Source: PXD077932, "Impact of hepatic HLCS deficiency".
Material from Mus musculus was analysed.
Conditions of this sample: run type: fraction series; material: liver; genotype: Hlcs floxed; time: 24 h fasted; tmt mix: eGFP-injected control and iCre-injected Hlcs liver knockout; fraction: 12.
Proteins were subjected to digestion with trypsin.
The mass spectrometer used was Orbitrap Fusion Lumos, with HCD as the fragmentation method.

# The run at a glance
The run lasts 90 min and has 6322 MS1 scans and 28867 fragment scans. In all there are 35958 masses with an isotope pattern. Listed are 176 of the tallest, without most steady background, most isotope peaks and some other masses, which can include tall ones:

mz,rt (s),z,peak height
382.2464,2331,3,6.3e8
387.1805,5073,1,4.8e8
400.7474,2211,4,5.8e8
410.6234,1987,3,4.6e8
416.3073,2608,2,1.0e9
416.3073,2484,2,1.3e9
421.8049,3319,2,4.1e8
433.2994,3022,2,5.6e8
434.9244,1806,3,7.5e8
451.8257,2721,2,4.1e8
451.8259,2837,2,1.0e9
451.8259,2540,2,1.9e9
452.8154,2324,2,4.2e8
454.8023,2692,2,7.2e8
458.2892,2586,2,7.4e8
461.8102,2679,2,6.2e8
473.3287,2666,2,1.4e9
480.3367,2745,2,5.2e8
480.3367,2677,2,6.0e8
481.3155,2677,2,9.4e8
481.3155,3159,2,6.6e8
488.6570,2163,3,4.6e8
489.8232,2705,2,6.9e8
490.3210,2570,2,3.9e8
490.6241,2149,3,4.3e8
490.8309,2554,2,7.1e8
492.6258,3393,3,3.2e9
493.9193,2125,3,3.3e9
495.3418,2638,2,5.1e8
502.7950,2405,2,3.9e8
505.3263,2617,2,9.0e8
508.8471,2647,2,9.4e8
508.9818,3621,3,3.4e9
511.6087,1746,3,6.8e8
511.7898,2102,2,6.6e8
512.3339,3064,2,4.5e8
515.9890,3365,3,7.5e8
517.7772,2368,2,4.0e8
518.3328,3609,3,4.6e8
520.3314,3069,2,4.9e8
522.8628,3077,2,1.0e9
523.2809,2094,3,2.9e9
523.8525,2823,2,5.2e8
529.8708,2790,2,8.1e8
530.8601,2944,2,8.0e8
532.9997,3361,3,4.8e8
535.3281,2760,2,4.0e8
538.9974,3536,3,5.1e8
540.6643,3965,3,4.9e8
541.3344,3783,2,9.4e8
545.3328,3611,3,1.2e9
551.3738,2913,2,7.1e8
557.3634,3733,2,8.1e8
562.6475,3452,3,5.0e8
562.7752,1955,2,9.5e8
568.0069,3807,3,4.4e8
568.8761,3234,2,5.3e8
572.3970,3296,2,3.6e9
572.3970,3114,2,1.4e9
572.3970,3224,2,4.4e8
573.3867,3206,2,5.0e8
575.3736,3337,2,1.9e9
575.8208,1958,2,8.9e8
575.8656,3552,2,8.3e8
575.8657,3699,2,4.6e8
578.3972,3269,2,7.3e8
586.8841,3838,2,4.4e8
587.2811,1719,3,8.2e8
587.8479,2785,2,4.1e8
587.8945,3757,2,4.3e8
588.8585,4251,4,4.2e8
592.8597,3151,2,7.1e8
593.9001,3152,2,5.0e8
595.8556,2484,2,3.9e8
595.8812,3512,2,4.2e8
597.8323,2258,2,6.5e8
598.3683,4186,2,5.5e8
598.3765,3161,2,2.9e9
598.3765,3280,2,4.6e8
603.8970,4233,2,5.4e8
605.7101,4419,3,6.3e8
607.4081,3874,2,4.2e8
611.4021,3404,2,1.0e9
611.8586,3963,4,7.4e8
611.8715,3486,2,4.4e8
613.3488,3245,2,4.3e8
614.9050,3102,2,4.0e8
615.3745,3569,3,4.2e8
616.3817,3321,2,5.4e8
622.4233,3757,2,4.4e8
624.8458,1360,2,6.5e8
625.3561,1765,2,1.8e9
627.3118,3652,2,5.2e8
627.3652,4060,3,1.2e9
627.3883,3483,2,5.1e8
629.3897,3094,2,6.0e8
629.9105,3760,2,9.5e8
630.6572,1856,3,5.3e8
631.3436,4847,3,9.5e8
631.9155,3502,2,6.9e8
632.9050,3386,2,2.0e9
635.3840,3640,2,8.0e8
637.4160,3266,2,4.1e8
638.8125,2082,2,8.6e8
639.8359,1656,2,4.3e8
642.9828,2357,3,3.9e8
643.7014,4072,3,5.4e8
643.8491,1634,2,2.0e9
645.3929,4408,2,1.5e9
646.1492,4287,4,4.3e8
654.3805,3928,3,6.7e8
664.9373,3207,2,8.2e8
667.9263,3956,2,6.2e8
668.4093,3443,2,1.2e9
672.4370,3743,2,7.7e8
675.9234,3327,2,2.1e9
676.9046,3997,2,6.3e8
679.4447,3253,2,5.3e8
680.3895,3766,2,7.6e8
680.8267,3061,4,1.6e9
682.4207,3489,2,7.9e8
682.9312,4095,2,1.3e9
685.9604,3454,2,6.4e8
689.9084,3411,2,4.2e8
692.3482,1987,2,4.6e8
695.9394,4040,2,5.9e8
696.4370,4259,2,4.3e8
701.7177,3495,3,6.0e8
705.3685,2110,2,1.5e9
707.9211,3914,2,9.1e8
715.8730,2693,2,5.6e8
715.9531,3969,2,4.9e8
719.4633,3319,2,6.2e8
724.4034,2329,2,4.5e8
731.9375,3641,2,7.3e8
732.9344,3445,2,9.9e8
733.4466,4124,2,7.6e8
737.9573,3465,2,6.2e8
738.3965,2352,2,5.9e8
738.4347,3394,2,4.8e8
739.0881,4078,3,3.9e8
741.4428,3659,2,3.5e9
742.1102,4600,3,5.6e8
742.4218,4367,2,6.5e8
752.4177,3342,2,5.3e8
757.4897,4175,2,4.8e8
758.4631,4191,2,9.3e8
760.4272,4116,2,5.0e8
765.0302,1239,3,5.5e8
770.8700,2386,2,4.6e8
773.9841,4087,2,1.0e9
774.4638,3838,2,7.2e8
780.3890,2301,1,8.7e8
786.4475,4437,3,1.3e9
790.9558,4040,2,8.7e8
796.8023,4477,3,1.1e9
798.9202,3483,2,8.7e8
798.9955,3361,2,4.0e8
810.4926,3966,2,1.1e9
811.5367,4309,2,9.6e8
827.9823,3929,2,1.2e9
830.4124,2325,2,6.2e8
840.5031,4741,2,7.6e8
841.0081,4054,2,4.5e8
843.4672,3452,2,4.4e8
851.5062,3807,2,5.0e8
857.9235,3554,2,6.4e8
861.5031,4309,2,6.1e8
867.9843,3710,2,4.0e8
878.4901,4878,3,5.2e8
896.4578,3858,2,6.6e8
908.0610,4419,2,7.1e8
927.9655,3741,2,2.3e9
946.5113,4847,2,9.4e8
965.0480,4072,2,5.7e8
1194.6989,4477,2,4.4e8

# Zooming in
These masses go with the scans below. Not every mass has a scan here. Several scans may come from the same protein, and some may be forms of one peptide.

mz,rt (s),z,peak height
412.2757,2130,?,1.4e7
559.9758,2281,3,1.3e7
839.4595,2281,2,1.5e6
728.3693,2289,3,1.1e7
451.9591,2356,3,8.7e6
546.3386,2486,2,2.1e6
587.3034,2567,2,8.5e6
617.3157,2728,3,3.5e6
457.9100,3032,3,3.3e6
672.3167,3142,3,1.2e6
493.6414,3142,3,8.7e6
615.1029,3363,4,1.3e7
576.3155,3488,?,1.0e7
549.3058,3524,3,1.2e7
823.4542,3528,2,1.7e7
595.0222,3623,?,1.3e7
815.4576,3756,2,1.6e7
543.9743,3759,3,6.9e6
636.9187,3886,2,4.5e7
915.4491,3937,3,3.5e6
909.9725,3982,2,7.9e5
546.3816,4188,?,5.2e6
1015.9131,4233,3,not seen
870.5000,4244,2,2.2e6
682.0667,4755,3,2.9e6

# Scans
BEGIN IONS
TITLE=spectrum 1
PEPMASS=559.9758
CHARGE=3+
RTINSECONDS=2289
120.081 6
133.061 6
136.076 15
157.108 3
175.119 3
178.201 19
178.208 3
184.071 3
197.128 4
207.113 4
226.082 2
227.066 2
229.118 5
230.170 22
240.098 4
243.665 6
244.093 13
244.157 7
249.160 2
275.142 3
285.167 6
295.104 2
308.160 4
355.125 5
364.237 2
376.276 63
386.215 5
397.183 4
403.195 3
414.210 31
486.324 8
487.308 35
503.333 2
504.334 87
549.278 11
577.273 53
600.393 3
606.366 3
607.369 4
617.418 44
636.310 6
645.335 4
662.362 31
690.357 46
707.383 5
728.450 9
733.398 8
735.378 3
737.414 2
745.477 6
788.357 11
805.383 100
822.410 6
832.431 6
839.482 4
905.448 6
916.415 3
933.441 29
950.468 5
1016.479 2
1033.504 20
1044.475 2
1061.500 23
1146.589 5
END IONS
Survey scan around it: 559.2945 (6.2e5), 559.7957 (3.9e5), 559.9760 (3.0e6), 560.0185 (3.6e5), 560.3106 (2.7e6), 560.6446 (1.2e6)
Call: RQEYLDQQLQK[TMT6plex]
How sure: 99%
Peak assignments: [(136.076, "imm Y"), (229.118, "LD internal"), (230.170, "tag ion"), (244.093, "DQ internal"), (244.157, "y2-NH3^2"), (285.167, "b2"), (376.276, "y1"), (386.215, "a3"), (397.183, "b3-NH3"), (403.195, "b6^2"), (414.210, "b3"), (486.324, "y2-H2O"), (487.308, "y2-NH3"), (504.334, "y2"), (549.278, "a4"), (577.273, "b4"), (600.393, "y3-NH3"), (617.418, "y3"), (662.362, "a5"), (690.357, "b5"), (728.450, "y4-NH3"), (745.477, "y4"), (788.357, "b6-NH3"), (805.383, "b6"), (905.448, "a7"), (916.415, "b7-NH3"), (933.441, "b7"), (1033.504, "a8"), (1044.475, "b8-NH3"), (1061.500, "b8")]

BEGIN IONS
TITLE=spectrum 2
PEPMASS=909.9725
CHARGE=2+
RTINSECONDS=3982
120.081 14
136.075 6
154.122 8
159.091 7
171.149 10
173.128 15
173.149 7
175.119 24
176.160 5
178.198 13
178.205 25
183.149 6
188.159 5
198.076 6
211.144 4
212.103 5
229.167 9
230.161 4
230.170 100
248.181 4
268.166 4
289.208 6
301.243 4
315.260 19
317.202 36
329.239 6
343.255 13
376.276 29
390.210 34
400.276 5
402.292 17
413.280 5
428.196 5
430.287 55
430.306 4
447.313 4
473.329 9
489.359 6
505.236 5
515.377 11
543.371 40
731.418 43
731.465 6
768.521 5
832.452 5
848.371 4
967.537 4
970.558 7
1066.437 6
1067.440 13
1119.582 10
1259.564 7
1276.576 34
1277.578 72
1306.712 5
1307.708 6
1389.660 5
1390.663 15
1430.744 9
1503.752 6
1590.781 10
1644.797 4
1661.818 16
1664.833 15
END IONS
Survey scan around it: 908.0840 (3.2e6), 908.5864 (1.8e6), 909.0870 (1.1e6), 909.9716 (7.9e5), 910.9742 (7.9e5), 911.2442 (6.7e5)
Call: [TMT6plex]-SLLPLGC[Carbamidomethyl]WSADSQR
How sure: 99%
Peak assignments: [(159.091, "imm W"), (175.119, "y1"), (230.170, "tag ion"), (268.166, "PLG internal"), (289.208, "a1"), (317.202, "b1"), (390.210, "y3"), (402.292, "a2"), (428.196, "PLGC[Carbamidomethyl] internal"), (430.287, "b2"), (505.236, "y4"), (515.377, "a3"), (543.371, "b3"), (970.558, "b7"), (1066.437, "y9"), (1276.576, "y11"), (1389.660, "y12")]

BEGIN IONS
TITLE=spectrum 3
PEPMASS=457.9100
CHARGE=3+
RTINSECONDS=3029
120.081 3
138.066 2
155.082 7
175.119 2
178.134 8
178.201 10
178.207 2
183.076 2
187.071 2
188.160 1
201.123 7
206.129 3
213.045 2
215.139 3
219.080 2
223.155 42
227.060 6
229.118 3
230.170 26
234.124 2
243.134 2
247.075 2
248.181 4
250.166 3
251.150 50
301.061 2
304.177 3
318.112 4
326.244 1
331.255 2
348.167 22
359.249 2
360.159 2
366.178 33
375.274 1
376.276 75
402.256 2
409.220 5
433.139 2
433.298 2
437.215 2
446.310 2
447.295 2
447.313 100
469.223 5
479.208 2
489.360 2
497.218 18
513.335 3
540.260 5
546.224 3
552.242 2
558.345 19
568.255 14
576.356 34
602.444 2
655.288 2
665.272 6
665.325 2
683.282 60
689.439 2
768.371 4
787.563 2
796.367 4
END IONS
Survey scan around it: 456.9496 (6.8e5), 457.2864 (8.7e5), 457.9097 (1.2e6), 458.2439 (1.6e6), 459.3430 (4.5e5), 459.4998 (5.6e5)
Call: HLDMADLEAK[TMT6plex]
How sure: 99%
Peak assignments: [(187.071, "AD internal"), (201.123, "LD-CO internal"), (215.139, "LE-CO internal"), (219.080, "DM-CO internal"), (223.155, "a2"), (229.118, "LD internal"), (230.170, "tag ion"), (243.134, "LE internal"), (247.075, "DM internal"), (251.150, "b2"), (318.112, "DMA internal"), (348.167, "b3-H2O"), (359.249, "y1-NH3"), (360.159, "LDM internal"), (366.178, "b3"), (376.276, "y1"), (433.139, "DMAD internal"), (447.313, "y2"), (469.223, "a4"), (479.208, "b4-H2O"), (497.218, "b4"), (540.260, "a5"), (558.345, "y3-H2O"), (568.255, "b5"), (576.356, "y3"), (655.288, "a6"), (665.272, "b6-H2O"), (683.282, "b6"), (689.439, "y4"), (768.371, "a7"), (796.367, "b7")]

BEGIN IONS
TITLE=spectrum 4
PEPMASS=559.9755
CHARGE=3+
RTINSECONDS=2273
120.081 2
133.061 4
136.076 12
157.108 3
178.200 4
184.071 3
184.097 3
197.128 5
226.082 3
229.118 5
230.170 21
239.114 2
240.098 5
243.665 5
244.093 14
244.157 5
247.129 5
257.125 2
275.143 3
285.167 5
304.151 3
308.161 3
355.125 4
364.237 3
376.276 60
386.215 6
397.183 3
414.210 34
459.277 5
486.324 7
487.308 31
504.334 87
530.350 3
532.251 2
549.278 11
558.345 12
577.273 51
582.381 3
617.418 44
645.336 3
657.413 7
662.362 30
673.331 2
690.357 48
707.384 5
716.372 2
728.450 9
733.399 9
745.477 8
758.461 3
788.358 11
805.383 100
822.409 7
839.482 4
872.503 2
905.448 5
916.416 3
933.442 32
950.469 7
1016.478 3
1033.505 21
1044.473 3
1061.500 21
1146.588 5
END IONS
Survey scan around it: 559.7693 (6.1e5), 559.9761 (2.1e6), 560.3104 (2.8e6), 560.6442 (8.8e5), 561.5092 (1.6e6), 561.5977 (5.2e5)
The same precursor as scan 1 and at about the same time. Shared peaks include that scan's b5, b6, b7, b8, y1, y2, y3 and y4.
Call: RQEYLDQQLQK[TMT6plex]
How sure: 99%
Peak assignments: [(136.076, "imm Y"), (229.118, "LD internal"), (230.170, "tag ion"), (244.093, "DQ internal"), (244.157, "y2-NH3^2"), (257.125, "QQ internal"), (285.167, "b2"), (376.276, "y1"), (386.215, "a3"), (397.183, "b3-NH3"), (414.210, "b3"), (486.324, "y2-H2O"), (487.308, "y2-NH3"), (504.334, "y2"), (549.278, "a4"), (577.273, "b4"), (617.418, "y3"), (662.362, "a5"), (673.331, "b5-NH3"), (690.357, "b5"), (728.450, "y4-NH3"), (745.477, "y4"), (788.358, "b6-NH3"), (805.383, "b6"), (905.448, "a7"), (916.416, "b7-NH3"), (933.442, "b7"), (1033.505, "a8"), (1044.473, "b8-NH3"), (1061.500, "b8")]

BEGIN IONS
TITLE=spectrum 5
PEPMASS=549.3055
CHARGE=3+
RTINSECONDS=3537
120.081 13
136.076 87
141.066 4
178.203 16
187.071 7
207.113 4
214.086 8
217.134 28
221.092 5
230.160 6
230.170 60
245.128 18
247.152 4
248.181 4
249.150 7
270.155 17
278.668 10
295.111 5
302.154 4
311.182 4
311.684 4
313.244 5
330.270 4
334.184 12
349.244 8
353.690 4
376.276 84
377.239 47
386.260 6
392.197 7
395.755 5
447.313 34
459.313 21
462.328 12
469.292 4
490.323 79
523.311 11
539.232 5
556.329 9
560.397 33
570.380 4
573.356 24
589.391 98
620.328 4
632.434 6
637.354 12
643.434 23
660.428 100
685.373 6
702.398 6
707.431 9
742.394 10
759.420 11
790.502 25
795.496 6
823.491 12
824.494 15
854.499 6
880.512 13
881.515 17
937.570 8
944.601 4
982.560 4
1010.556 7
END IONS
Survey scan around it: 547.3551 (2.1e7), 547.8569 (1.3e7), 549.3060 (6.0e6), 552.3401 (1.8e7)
Call: [TMT6plex]-FIVAYGENM[Oxidation]K[TMT6plex]
How sure: 99%
Peak assignments: [(120.081, "imm F"), (136.076, "imm Y"), (187.071, "GE internal"), (221.092, "YG internal"), (230.170, "tag ion"), (349.244, "a1"), (376.276, "y1"), (377.239, "b1"), (459.313, "y2-CH4SO"), (462.328, "a2"), (490.323, "b2"), (523.311, "y2"), (573.356, "y3-CH4SO"), (589.391, "b3"), (620.328, "y3-NH3"), (632.434, "a4"), (637.354, "y3"), (660.428, "b4"), (702.398, "y4-CH4SO"), (759.420, "y5-CH4SO"), (795.496, "a5"), (823.491, "b5"), (880.512, "b6")]

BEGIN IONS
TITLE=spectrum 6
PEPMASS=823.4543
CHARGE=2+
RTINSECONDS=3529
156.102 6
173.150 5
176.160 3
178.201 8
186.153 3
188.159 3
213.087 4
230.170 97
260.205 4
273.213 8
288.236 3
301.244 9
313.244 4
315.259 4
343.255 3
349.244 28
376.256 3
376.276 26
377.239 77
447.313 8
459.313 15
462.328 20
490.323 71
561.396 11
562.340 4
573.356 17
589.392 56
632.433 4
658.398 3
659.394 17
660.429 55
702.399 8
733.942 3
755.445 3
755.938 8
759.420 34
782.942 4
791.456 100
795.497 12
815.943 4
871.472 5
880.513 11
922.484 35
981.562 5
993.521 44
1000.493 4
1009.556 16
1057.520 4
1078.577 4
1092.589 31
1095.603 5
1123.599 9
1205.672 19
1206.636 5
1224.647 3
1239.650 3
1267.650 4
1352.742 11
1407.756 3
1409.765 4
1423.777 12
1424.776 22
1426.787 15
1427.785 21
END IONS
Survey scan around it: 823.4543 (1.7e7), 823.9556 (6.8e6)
Same neutral mass as scan 5, at another charge and at about the same time. Shared peaks include that scan's b1, b2, b3, b4, b6 and y1.
Call: [TMT6plex]-FIVAYGENM[Oxidation]K[TMT6plex]
How sure: 99%
Peak assignments: [(230.170, "tag ion"), (349.244, "a1"), (376.276, "y1"), (377.239, "b1"), (459.313, "y2-CH4SO"), (462.328, "a2"), (490.323, "b2"), (561.396, "a3"), (573.356, "y3-CH4SO"), (589.392, "b3"), (632.433, "a4"), (660.429, "b4"), (702.399, "y4-CH4SO"), (759.420, "y5-CH4SO"), (791.456, "precursor-CH4SO^2"), (880.513, "b6"), (922.484, "y6-CH4SO"), (981.562, "a7"), (993.521, "y7-CH4SO"), (1009.556, "b7"), (1057.520, "y7"), (1092.589, "y8-CH4SO"), (1095.603, "a8"), (1123.599, "b8"), (1205.672, "y9-CH4SO"), (1206.636, "b9-CH4SO")]

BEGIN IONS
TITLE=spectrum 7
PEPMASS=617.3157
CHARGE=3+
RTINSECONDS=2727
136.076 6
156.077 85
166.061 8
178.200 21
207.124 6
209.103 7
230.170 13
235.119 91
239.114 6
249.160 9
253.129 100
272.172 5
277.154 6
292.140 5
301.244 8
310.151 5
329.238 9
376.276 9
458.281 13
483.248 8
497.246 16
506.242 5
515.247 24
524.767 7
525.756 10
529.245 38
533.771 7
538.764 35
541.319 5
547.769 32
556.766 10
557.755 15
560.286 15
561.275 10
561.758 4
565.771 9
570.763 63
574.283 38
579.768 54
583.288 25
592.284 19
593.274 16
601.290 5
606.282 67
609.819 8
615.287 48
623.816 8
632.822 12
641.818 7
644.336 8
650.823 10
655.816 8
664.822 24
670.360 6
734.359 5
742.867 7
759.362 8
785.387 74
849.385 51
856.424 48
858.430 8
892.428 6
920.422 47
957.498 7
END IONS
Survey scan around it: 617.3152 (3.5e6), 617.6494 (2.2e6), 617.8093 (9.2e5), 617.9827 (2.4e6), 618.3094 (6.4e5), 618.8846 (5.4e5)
Call: [TMT6plex]-VEM[Oxidation]EDAHTAVVGIPH
How sure: 99%
Peak assignments: [(156.077, "y1"), (209.103, "AH internal"), (230.170, "tag ion"), (235.119, "y2-H2O"), (239.114, "HT internal"), (253.129, "y2"), (292.140, "AHT-H2O internal"), (301.244, "a1"), (310.151, "AHT internal"), (329.238, "b1"), (458.281, "b2"), (529.245, "b7^2"), (541.319, "b3-CH4SO"), (570.763, "b8-H2O^2"), (579.768, "b8^2"), (606.282, "b9-H2O^2"), (615.287, "b9^2"), (655.816, "b10-H2O^2"), (664.822, "b10^2"), (670.360, "b4-CH4SO"), (734.359, "b4"), (742.867, "b12^2"), (785.387, "b5-CH4SO"), (849.385, "b5"), (856.424, "b6-CH4SO"), (892.428, "a6"), (920.422, "b6")]

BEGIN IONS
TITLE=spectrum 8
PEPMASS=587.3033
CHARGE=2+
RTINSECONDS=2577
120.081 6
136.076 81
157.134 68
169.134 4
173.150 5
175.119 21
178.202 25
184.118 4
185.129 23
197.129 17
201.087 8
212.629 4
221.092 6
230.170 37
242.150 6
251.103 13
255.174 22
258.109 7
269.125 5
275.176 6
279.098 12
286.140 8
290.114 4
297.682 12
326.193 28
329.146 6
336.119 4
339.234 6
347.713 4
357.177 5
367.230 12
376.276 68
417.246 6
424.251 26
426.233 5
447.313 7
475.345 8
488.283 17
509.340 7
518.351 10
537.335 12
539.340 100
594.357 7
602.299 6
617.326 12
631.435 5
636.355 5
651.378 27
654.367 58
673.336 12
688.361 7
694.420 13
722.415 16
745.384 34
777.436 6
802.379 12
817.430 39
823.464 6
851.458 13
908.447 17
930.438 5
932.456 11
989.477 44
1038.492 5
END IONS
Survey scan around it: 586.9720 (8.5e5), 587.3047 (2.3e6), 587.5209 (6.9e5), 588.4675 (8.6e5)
Call: ALGDYDYK[TMT6plex]
How sure: 99%
Peak assignments: [(136.076, "imm Y"), (157.134, "a2"), (185.129, "b2"), (230.170, "tag ion"), (242.150, "b3"), (251.103, "DY-CO internal"), (279.098, "DY internal"), (286.140, "LGD internal"), (336.119, "GDY internal"), (357.177, "b4"), (376.276, "y1"), (539.340, "y2"), (636.355, "y3-H2O"), (654.367, "y3"), (817.430, "y4"), (932.456, "y5"), (989.477, "y6")]

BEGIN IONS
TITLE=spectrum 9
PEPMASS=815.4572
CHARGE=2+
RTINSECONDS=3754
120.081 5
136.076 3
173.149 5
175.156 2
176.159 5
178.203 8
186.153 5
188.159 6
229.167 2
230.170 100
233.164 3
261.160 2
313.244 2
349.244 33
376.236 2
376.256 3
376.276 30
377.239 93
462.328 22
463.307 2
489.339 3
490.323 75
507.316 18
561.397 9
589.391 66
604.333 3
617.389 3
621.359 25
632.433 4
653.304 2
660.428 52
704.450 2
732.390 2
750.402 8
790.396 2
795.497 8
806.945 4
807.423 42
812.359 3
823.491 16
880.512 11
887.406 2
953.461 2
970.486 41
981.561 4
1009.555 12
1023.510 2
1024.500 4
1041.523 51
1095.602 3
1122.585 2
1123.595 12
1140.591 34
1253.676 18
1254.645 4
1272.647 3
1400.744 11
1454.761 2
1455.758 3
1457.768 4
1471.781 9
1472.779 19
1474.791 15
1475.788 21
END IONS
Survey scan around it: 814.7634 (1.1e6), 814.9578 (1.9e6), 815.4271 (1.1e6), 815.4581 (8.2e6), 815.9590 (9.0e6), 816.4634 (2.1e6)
Compared with scan 6, the neutral mass is about 15.99 Da lighter. Recurring here: scan 6's b1, b2, b3, b4, b6, b7, b8 and y1. Shifted by that mass: that scan's y7 to 1041.523.
Call: [TMT6plex]-FIVAYGENMK[TMT6plex]
How sure: 99%
Peak assignments: [(120.081, "imm F"), (136.076, "imm Y"), (230.170, "tag ion"), (349.244, "a1"), (376.276, "y1"), (377.239, "b1"), (462.328, "a2"), (490.323, "b2"), (507.316, "y2"), (561.397, "a3"), (589.391, "b3"), (604.333, "y3-NH3"), (621.359, "y3"), (632.433, "a4"), (660.428, "b4"), (732.390, "y4-H2O"), (750.402, "y4"), (790.396, "y5-NH3"), (795.497, "a5"), (806.945, "precursor-NH3^2"), (807.423, "y5"), (823.491, "b5"), (880.512, "b6"), (953.461, "y6-NH3"), (970.486, "y6"), (981.561, "a7"), (1009.555, "b7"), (1023.510, "y7-H2O"), (1024.500, "y7-NH3"), (1041.523, "y7"), (1095.602, "a8"), (1122.585, "y8-H2O"), (1123.595, "b8"), (1140.591, "y8"), (1253.676, "y9"), (1254.645, "b9")]

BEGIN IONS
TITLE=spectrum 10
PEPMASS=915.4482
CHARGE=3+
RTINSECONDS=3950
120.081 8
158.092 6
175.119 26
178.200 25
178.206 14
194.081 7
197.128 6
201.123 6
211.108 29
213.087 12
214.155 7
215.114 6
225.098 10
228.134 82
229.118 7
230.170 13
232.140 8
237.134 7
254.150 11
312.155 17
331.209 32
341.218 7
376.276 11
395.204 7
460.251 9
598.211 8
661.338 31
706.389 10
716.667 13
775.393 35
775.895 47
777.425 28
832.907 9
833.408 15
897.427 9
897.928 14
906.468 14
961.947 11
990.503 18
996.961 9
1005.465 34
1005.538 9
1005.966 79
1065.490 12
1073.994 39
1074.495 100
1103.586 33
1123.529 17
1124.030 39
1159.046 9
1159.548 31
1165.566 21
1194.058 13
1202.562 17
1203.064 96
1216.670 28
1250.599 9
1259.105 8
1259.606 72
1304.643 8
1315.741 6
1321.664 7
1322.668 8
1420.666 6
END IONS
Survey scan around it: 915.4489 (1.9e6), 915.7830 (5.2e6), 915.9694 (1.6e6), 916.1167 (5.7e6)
Call: VQISAVHSEEDIDRC[Carbamidomethyl]VEAFVEVGR
How sure: 99%
Peak assignments: [(120.081, "imm F"), (158.092, "y1-NH3"), (175.119, "y1"), (201.123, "IS internal"), (211.108, "b2-NH3"), (215.114, "y2-NH3"), (225.098, "HS internal"), (228.134, "b2"), (229.118, "DI internal"), (232.140, "y2"), (237.134, "VH internal"), (331.209, "y3"), (341.218, "b3"), (395.204, "SAVH internal"), (460.251, "y4"), (661.338, "y11^2"), (706.389, "y6"), (775.393, "y13^2"), (775.895, "y13^2 iso1"), (777.425, "y7"), (832.907, "y14^2"), (833.408, "y14^2 iso1"), (897.427, "y15^2"), (897.928, "y15^2 iso1"), (906.468, "y8"), (961.947, "y16^2"), (996.961, "y17-NH3^2"), (1005.465, "y17^2"), (1005.538, "y9"), (1005.966, "y17^2 iso1"), (1065.490, "y18-NH3^2"), (1073.994, "y18^2"), (1123.529, "y19^2"), (1124.030, "y19^2 iso1"), (1159.046, "y20^2"), (1165.566, "y10"), (1194.058, "y21-NH3^2"), (1202.562, "y21^2"), (1250.599, "y22-NH3^2"), (1259.105, "y22^2"), (1304.643, "y11-NH3"), (1321.664, "y11"), (1322.668, "y11 iso1")]

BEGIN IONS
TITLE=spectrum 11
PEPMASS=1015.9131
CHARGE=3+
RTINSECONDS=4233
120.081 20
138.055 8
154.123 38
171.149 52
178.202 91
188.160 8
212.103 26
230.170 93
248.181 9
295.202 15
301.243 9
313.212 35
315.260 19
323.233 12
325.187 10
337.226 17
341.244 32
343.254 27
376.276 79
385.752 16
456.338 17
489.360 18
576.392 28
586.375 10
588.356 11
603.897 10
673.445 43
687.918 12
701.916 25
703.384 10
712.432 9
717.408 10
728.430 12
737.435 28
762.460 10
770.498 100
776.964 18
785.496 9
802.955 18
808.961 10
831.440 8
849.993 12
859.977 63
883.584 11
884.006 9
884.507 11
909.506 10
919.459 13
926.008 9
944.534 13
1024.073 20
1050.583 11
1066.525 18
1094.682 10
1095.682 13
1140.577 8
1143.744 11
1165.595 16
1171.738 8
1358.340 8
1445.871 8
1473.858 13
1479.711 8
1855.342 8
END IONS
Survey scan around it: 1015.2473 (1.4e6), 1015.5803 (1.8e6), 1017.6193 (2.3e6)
Call: [TMT6plex]-LLTIDRDLM[Oxidation]VAQFSTPNLPPSLK[TMT6plex] as its M+2 isotope
How sure: 95%
Peak assignments: [(120.081, "imm F"), (230.170, "tag ion"), (315.260, "a1"), (325.187, "PNL internal"), (337.226, "y4^2"), (343.254, "b1"), (376.276, "y1"), (385.752, "y5^2"), (456.338, "b2"), (489.360, "y2"), (576.392, "y3"), (673.445, "y4"), (770.498, "y5"), (785.496, "b5"), (883.584, "y6"), (1094.682, "y8"), (1095.682, "y8 iso1")]

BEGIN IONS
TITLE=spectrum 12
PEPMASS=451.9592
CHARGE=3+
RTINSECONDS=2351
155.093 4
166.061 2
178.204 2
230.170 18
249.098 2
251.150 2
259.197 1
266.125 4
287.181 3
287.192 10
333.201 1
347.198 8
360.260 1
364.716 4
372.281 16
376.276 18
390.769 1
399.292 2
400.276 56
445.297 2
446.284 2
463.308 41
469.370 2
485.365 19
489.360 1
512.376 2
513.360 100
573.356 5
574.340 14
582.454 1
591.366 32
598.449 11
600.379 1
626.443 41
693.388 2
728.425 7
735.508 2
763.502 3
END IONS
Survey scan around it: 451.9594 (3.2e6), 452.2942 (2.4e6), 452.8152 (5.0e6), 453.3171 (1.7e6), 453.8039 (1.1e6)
Call: [TMT6plex]-GLLIHQSK[TMT6plex]
How sure: 99%
Peak assignments: [(230.170, "tag ion"), (251.150, "IH internal"), (259.197, "a1"), (266.125, "HQ internal"), (287.181, "y3-H2O^2"), (287.192, "b1"), (364.716, "y4^2"), (372.281, "a2"), (376.276, "y1"), (400.276, "b2"), (445.297, "y2-H2O"), (446.284, "b6^2"), (463.308, "y2"), (485.365, "a3"), (513.360, "b3"), (573.356, "y3-H2O"), (574.340, "y3-NH3"), (591.366, "y3"), (598.449, "a4"), (626.443, "b4"), (728.425, "y4"), (735.508, "a5"), (763.502, "b5")]

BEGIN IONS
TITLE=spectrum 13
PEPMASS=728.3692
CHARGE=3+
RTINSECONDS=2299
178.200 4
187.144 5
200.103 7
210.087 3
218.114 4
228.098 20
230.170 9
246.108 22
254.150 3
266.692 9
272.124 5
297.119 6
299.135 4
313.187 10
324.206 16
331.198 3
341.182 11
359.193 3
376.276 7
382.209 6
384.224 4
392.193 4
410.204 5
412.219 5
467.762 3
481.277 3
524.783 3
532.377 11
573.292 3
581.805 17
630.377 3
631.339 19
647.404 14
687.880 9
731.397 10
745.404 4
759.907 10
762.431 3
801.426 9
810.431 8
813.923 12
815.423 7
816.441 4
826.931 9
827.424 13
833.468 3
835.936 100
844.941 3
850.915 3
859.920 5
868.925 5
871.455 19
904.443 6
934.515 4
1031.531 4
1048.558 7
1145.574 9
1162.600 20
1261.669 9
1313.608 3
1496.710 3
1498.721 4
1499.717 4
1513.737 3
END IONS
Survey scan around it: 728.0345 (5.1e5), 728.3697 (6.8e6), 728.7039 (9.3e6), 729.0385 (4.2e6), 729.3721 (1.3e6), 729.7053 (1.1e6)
Call: [TMT6plex]-AGSDSFRPGEWDDRK[TMT6plex] as its M+2 isotope
How sure: 50%
Peak assignments: [(230.170, "tag ion"), (266.692, "y2^2"), (324.206, "y3^2"), (376.276, "y1"), (532.377, "y2"), (630.377, "y3-NH3"), (647.404, "y3"), (745.404, "y4-NH3"), (762.431, "y4"), (859.920, "y12-H2O^2"), (868.925, "y12^2")]

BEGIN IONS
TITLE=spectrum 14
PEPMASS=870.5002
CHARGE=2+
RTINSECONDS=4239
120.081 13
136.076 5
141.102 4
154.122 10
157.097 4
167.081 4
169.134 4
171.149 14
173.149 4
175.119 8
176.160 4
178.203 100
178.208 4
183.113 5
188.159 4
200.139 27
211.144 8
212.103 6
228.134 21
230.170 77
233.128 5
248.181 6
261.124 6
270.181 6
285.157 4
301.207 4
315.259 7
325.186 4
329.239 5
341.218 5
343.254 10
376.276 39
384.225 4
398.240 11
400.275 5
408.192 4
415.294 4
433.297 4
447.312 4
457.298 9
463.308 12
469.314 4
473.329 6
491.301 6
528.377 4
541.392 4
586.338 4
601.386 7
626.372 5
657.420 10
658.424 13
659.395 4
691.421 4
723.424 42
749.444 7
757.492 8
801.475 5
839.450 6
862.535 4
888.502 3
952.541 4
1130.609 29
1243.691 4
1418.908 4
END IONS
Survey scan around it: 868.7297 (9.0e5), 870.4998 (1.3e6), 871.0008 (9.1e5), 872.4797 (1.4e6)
Call: NIIGVIPYFPYSK[TMT6plex]
How sure: 99%
Peak assignments: [(120.081, "imm F"), (136.076, "imm Y"), (200.139, "a2"), (228.134, "b2"), (230.170, "tag ion"), (270.181, "IGV internal"), (341.218, "b3"), (376.276, "y1"), (398.240, "b4"), (408.192, "PYF internal"), (463.308, "y2"), (626.372, "y3"), (723.424, "y4"), (1130.609, "y7"), (1243.691, "y8")]

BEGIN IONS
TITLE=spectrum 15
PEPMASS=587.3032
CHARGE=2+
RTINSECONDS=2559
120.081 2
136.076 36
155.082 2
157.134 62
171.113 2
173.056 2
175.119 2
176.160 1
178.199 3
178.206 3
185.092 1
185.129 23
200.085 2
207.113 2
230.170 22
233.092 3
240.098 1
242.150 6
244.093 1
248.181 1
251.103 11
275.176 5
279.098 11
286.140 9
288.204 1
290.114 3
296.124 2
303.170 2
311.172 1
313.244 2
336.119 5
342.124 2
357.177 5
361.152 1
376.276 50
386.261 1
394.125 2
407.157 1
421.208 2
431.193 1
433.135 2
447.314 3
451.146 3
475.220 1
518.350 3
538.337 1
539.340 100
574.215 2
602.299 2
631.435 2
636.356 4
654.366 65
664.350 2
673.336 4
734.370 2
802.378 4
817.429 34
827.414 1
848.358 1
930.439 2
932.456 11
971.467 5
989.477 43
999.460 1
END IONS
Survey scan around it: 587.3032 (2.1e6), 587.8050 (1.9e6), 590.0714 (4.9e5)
The same precursor as scan 8 and at about the same time. Shared peaks include that scan's b3, b4, y1, y2, y3, y4, y5 and y6.
Call: ALGDYDYK[TMT6plex]
How sure: 99%
Peak assignments: [(136.076, "imm Y"), (157.134, "a2"), (171.113, "LG internal"), (173.056, "GD internal"), (185.129, "b2"), (230.170, "tag ion"), (242.150, "b3"), (251.103, "DY-CO internal"), (279.098, "DY internal"), (286.140, "LGD internal"), (336.119, "GDY internal"), (357.177, "b4"), (376.276, "y1"), (394.125, "DYD internal"), (451.146, "GDYD internal"), (539.340, "y2"), (636.356, "y3-H2O"), (654.366, "y3"), (817.429, "y4"), (932.456, "y5"), (971.467, "y6-H2O"), (989.477, "y6")]

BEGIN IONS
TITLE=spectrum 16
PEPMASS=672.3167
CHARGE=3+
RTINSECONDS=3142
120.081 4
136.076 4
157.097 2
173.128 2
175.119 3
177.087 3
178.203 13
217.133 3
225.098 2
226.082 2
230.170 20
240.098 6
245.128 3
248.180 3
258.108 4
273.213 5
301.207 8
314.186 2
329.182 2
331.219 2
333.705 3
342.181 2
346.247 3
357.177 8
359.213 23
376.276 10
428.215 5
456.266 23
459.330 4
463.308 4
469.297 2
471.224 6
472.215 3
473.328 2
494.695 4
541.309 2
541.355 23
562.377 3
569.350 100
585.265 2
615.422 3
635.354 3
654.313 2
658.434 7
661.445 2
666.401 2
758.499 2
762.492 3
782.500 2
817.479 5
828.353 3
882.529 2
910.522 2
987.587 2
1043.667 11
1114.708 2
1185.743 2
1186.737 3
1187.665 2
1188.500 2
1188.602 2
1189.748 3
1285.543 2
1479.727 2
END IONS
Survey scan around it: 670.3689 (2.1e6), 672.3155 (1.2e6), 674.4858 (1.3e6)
Call: [TMT6plex]-EPLPPFENQDM[Oxidation]HSASA
How sure: 90%
Peak assignments: [(120.081, "imm F"), (177.087, "y2"), (217.133, "PF-CO internal"), (225.098, "HS internal"), (230.170, "tag ion"), (245.128, "PF internal"), (331.219, "a1"), (342.181, "PPF internal"), (359.213, "b1"), (456.266, "b2"), (471.224, "PPFE internal"), (472.215, "y5"), (541.355, "a3"), (569.350, "b3"), (585.265, "PPFEN internal"), (666.401, "b4"), (882.529, "a6"), (910.522, "b6"), (1188.500, "y11-CH4SO"), (1285.543, "y12-CH4SO"), (1479.727, "b11-CH4SO")]

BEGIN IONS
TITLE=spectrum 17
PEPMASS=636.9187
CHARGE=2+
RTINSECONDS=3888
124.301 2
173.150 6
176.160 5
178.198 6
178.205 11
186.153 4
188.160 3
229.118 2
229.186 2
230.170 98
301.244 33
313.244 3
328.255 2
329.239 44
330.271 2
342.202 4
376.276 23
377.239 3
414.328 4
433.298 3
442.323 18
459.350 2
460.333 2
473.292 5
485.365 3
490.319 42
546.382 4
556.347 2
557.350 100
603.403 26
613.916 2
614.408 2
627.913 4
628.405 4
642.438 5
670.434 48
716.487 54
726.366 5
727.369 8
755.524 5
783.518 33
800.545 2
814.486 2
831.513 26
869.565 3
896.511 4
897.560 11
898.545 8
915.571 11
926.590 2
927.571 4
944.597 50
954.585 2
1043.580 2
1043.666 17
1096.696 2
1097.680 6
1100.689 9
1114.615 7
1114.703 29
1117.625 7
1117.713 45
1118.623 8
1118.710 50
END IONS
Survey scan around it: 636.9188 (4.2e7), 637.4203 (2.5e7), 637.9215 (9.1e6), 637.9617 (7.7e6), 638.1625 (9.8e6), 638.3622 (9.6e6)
Call: [TMT6plex]-VLDLINK[TMT6plex]
How sure: 95%
Peak assignments: [(229.118, "LD internal"), (230.170, "tag ion"), (301.244, "a1"), (329.239, "b1"), (342.202, "LDL internal"), (376.276, "y1"), (414.328, "a2"), (442.323, "b2"), (473.292, "y2-NH3"), (490.319, "y2"), (557.350, "b3"), (603.403, "y3"), (627.913, "precursor-H2O^2"), (628.405, "precursor-NH3^2"), (642.438, "a4"), (670.434, "b4"), (716.487, "y4"), (755.524, "a5"), (783.518, "b5"), (814.486, "y5-NH3"), (831.513, "y5"), (869.565, "a6"), (897.560, "b6"), (926.590, "y6-H2O"), (927.571, "y6-NH3"), (944.597, "y6")]

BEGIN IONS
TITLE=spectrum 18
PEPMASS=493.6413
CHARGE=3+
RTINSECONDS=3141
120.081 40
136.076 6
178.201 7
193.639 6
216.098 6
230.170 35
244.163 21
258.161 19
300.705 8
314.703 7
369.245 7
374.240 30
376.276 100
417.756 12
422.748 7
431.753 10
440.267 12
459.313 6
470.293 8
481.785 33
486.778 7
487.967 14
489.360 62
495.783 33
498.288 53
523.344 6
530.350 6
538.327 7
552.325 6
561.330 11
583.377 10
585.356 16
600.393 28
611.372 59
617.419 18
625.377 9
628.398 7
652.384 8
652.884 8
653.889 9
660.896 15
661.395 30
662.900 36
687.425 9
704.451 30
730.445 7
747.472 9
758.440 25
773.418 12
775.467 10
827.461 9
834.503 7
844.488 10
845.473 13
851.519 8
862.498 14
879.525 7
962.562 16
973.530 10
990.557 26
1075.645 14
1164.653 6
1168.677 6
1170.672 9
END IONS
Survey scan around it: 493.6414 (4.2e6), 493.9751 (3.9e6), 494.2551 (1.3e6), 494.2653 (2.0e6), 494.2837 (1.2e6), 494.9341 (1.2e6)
Call: [TMT6plex]-RELFSQIK[TMT6plex]
How sure: 99%
Peak assignments: [(120.081, "imm F"), (193.639, "b1^2"), (216.098, "SQ internal"), (230.170, "tag ion"), (258.161, "b2^2"), (314.703, "b3^2"), (376.276, "y1"), (422.748, "b5-H2O^2"), (431.753, "b5^2"), (486.778, "b6-H2O^2"), (487.967, "precursor-NH3^3"), (489.360, "y2"), (495.783, "b6^2"), (498.288, "b2-NH3"), (552.325, "b7^2"), (611.372, "b3-NH3"), (617.419, "y3"), (628.398, "b3"), (687.425, "y4-NH3"), (704.451, "y4"), (747.472, "a4"), (758.440, "b4-NH3"), (775.467, "b4"), (834.503, "a5"), (844.488, "b5-H2O"), (845.473, "b5-NH3"), (851.519, "y5"), (862.498, "b5"), (962.562, "a6"), (973.530, "b6-NH3"), (990.557, "b6"), (1075.645, "y7-H2O")]

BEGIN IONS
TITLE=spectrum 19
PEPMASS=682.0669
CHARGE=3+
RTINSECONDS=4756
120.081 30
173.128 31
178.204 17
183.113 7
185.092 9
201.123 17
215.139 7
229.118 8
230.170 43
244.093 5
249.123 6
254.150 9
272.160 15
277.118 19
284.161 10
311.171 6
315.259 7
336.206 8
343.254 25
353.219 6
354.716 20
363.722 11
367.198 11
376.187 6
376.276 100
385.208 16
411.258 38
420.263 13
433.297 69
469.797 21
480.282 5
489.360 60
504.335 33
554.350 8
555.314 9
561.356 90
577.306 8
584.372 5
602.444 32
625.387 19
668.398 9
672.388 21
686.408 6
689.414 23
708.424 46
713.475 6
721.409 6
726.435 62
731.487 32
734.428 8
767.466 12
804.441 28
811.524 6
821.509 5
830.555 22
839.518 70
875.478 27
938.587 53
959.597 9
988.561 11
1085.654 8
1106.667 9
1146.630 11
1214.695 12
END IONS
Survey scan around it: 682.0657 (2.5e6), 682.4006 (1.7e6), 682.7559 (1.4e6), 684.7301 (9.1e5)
Call: SLTTLGLVISALADQGAGK[TMT6plex]
How sure: 99%
Peak assignments: [(173.128, "a2"), (183.113, "b2-H2O"), (201.123, "b2"), (230.170, "tag ion"), (254.150, "TLG-H2O internal"), (272.160, "TLG internal"), (284.161, "b3-H2O"), (376.276, "y1"), (385.208, "b4-H2O"), (433.297, "y2"), (504.335, "y3"), (555.314, "b6-H2O"), (561.356, "y4"), (668.398, "b7-H2O"), (672.388, "y5-NH3"), (686.408, "b7"), (689.414, "y5"), (767.466, "b8-H2O"), (804.441, "y6"), (875.478, "y7"), (988.561, "y8"), (1146.630, "y10")]

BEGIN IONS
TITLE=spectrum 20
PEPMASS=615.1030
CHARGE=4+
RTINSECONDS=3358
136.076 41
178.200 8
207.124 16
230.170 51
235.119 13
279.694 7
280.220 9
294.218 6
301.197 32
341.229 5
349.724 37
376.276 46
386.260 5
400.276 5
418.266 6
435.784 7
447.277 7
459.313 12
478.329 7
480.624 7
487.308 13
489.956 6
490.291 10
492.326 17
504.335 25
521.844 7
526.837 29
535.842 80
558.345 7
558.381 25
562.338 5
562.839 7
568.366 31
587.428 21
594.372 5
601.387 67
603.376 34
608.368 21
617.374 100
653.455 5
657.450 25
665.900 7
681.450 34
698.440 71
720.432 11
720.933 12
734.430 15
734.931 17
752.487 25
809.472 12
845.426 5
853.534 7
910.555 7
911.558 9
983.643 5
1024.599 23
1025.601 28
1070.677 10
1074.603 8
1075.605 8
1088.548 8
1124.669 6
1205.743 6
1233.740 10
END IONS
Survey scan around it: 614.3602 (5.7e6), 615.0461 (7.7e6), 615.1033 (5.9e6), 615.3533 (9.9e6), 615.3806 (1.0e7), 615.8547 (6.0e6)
Call: [TMT6plex]-K[TMT6plex]PWLSYPHYEPPQK[TMT6plex]
How sure: 99%
Peak assignments: [(136.076, "imm Y"), (207.124, "PH-CO internal"), (230.170, "tag ion"), (235.119, "PH internal"), (294.218, "b1^2"), (301.197, "y3^2"), (349.724, "y4^2"), (376.276, "y1"), (435.784, "b3^2"), (487.308, "y2-NH3"), (489.956, "b8^3"), (490.291, "b8^3 iso1"), (492.326, "b4^2"), (504.335, "y2"), (526.837, "b5-H2O^2"), (535.842, "b5^2"), (587.428, "b1"), (601.387, "y3"), (608.368, "b6-H2O^2"), (617.374, "b6^2"), (665.900, "b7^2"), (698.440, "y4"), (734.430, "b8^2"), (734.931, "b8^2 iso1"), (809.472, "y5-H2O"), (853.534, "b3-NH3"), (983.643, "b4"), (1070.677, "b5"), (1205.743, "a6"), (1233.740, "b6")]

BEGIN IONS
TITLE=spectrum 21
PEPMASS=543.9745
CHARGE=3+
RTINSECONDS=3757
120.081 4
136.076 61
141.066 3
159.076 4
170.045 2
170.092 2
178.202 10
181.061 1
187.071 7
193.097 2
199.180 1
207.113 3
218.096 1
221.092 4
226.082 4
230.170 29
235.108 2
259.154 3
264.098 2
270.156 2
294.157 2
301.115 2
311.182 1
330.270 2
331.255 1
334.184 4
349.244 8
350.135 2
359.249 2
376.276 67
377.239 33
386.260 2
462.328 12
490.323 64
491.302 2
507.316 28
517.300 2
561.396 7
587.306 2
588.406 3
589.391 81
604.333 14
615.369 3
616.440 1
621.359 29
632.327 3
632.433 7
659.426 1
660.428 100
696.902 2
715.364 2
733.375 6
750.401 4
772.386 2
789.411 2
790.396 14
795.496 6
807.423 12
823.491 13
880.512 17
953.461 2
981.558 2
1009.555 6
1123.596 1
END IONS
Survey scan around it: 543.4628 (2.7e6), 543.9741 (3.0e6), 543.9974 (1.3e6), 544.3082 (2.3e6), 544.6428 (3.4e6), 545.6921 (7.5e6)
Same neutral mass as scan 9, at another charge and at about the same time. Shared peaks include scan 9's b6, b7, b8, y1, y2, y3, y4 and y5.
Call: [TMT6plex]-FIVAYGENMK[TMT6plex]
How sure: 99%
Peak assignments: [(120.081, "imm F"), (136.076, "imm Y"), (159.076, "GE-CO internal"), (187.071, "GE internal"), (193.097, "YG-CO internal"), (207.113, "AY-CO internal"), (221.092, "YG internal"), (230.170, "tag ion"), (235.108, "AY internal"), (301.115, "GEN internal"), (311.182, "y3^2"), (349.244, "a1"), (350.135, "YGE internal"), (359.249, "y1-NH3"), (376.276, "y1"), (377.239, "b1"), (462.328, "a2"), (490.323, "b2"), (507.316, "y2"), (561.396, "a3"), (589.391, "b3"), (604.333, "y3-NH3"), (621.359, "y3"), (632.433, "a4"), (660.428, "b4"), (733.375, "y4-NH3"), (750.401, "y4"), (789.411, "y5-H2O"), (790.396, "y5-NH3"), (795.496, "a5"), (807.423, "y5"), (823.491, "b5"), (880.512, "b6"), (953.461, "y6-NH3"), (981.558, "a7"), (1009.555, "b7"), (1123.596, "b8")]

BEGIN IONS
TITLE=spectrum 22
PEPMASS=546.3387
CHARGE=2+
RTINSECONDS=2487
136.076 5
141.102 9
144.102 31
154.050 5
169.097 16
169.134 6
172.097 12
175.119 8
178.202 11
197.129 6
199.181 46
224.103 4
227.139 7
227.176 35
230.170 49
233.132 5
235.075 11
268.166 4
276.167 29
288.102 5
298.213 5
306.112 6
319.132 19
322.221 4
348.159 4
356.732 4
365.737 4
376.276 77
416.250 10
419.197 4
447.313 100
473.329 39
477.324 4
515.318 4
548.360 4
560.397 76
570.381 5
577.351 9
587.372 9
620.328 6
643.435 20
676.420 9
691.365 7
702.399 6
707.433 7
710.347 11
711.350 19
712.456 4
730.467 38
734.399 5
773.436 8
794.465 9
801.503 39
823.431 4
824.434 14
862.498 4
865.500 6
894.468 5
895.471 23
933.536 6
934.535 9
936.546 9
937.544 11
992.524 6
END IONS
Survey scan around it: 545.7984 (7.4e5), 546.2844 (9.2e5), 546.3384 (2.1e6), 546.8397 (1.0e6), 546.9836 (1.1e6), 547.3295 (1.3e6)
Call: LLASM[Oxidation]LAK[TMT6plex]
How sure: 99%
Peak assignments: [(199.181, "a2"), (227.176, "b2"), (230.170, "tag ion"), (288.102, "ASM[Oxidation]-H2O internal"), (298.213, "b3"), (306.112, "ASM[Oxidation] internal"), (348.159, "SM[Oxidation]L internal"), (376.276, "y1"), (419.197, "LASM[Oxidation] internal"), (447.313, "y2"), (560.397, "y3"), (643.435, "y4-CH4SO"), (707.433, "y4"), (730.467, "y5-CH4SO"), (794.465, "y5"), (801.503, "y6-CH4SO"), (865.500, "y6")]

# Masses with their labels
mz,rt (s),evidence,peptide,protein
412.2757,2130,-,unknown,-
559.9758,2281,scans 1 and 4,RQEYLDQQLQK[TMT6plex],Kif13b
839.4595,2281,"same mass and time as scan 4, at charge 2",RQEYLDQQLQK[TMT6plex],Kif13b
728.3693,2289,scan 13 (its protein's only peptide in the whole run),[TMT6plex]-AGSDSFRPGEWDDRK[TMT6plex] as its M+2 isotope (only a guess),"Tmbim1, if the peptide is right (rests on one peptide)"
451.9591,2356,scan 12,[TMT6plex]-GLLIHQSK[TMT6plex],Lpin1
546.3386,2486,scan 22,LLASM[Oxidation]LAK[TMT6plex],Prpsap1
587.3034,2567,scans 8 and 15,ALGDYDYK[TMT6plex],Ppm1b
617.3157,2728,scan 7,[TMT6plex]-VEM[Oxidation]EDAHTAVVGIPH,Ppm1b
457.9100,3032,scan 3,HLDMADLEAK[TMT6plex],Gcat
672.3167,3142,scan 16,[TMT6plex]-EPLPPFENQDM[Oxidation]HSASA,Lpin1
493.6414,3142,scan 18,[TMT6plex]-RELFSQIK[TMT6plex],Tmt1b
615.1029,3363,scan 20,[TMT6plex]-K[TMT6plex]PWLSYPHYEPPQK[TMT6plex],Pcyox1
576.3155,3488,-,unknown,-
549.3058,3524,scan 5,[TMT6plex]-FIVAYGENM[Oxidation]K[TMT6plex],Tmt1b
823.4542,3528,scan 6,[TMT6plex]-FIVAYGENM[Oxidation]K[TMT6plex],Tmt1b
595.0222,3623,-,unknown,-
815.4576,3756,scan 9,[TMT6plex]-FIVAYGENMK[TMT6plex],Tmt1b
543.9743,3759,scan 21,[TMT6plex]-FIVAYGENMK[TMT6plex],Tmt1b
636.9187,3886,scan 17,[TMT6plex]-VLDLINK[TMT6plex],Hrg (or a close relative)
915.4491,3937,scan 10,VQISAVHSEEDIDRC[Carbamidomethyl]VEAFVEVGR,Gcat
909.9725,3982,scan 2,[TMT6plex]-SLLPLGC[Carbamidomethyl]WSADSQR,Apeh
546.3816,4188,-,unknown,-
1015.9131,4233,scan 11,[TMT6plex]-LLTIDRDLM[Oxidation]VAQFSTPNLPPSLK[TMT6plex] as its M+2 isotope,Apeh
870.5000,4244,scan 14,NIIGVIPYFPYSK[TMT6plex],Prpsap1
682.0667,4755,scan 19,SLTTLGLVISALADQGAGK[TMT6plex],Kif13b

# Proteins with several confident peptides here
- Scans 1, 4 and 19: 2 peptides of Kinesin family member 13B (Kif13b, A0A286YCV9). These scans cover residues 279-297 and 1102-1112 of its 1847 residues.
- Scans 2 and 11: 2 peptides of Acylamino-acid-releasing enzyme (Apeh, Q8R146). These scans cover residues 362-375 and 412-434 of its 732 residues.
- Scans 3 and 10: 2 peptides of 2-amino-3-ketobutyrate coenzyme A ligase, mitochondrial (Gcat, O88986). These scans cover residues 175-184 and 387-410 of its 416 residues.
- Scans 5, 6, 9, 18 and 21: 2 peptides of Thiol S-methyltransferase TMT1B (Tmt1b, Q9DD20). These scans cover residues 56-63 and 122-131 of its 244 residues.
- Scans 7, 8 and 15: 2 peptides of Protein phosphatase 1B (Ppm1b, P36993). These scans cover residues 34-48 and 201-208 of its 390 residues.
- Scans 12 and 16: 2 peptides of Phosphatidate phosphatase LPIN1 (Lpin1, Q91ZP3). These scans cover residues 362-369 and 909-924 of its 924 residues.
- Scans 14 and 22: 2 peptides of Phosphoribosyl pyrophosphate synthase-associated protein 1 (Prpsap1, Q9D0M1). These scans cover residues 91-103 and 117-124 of its 356 residues.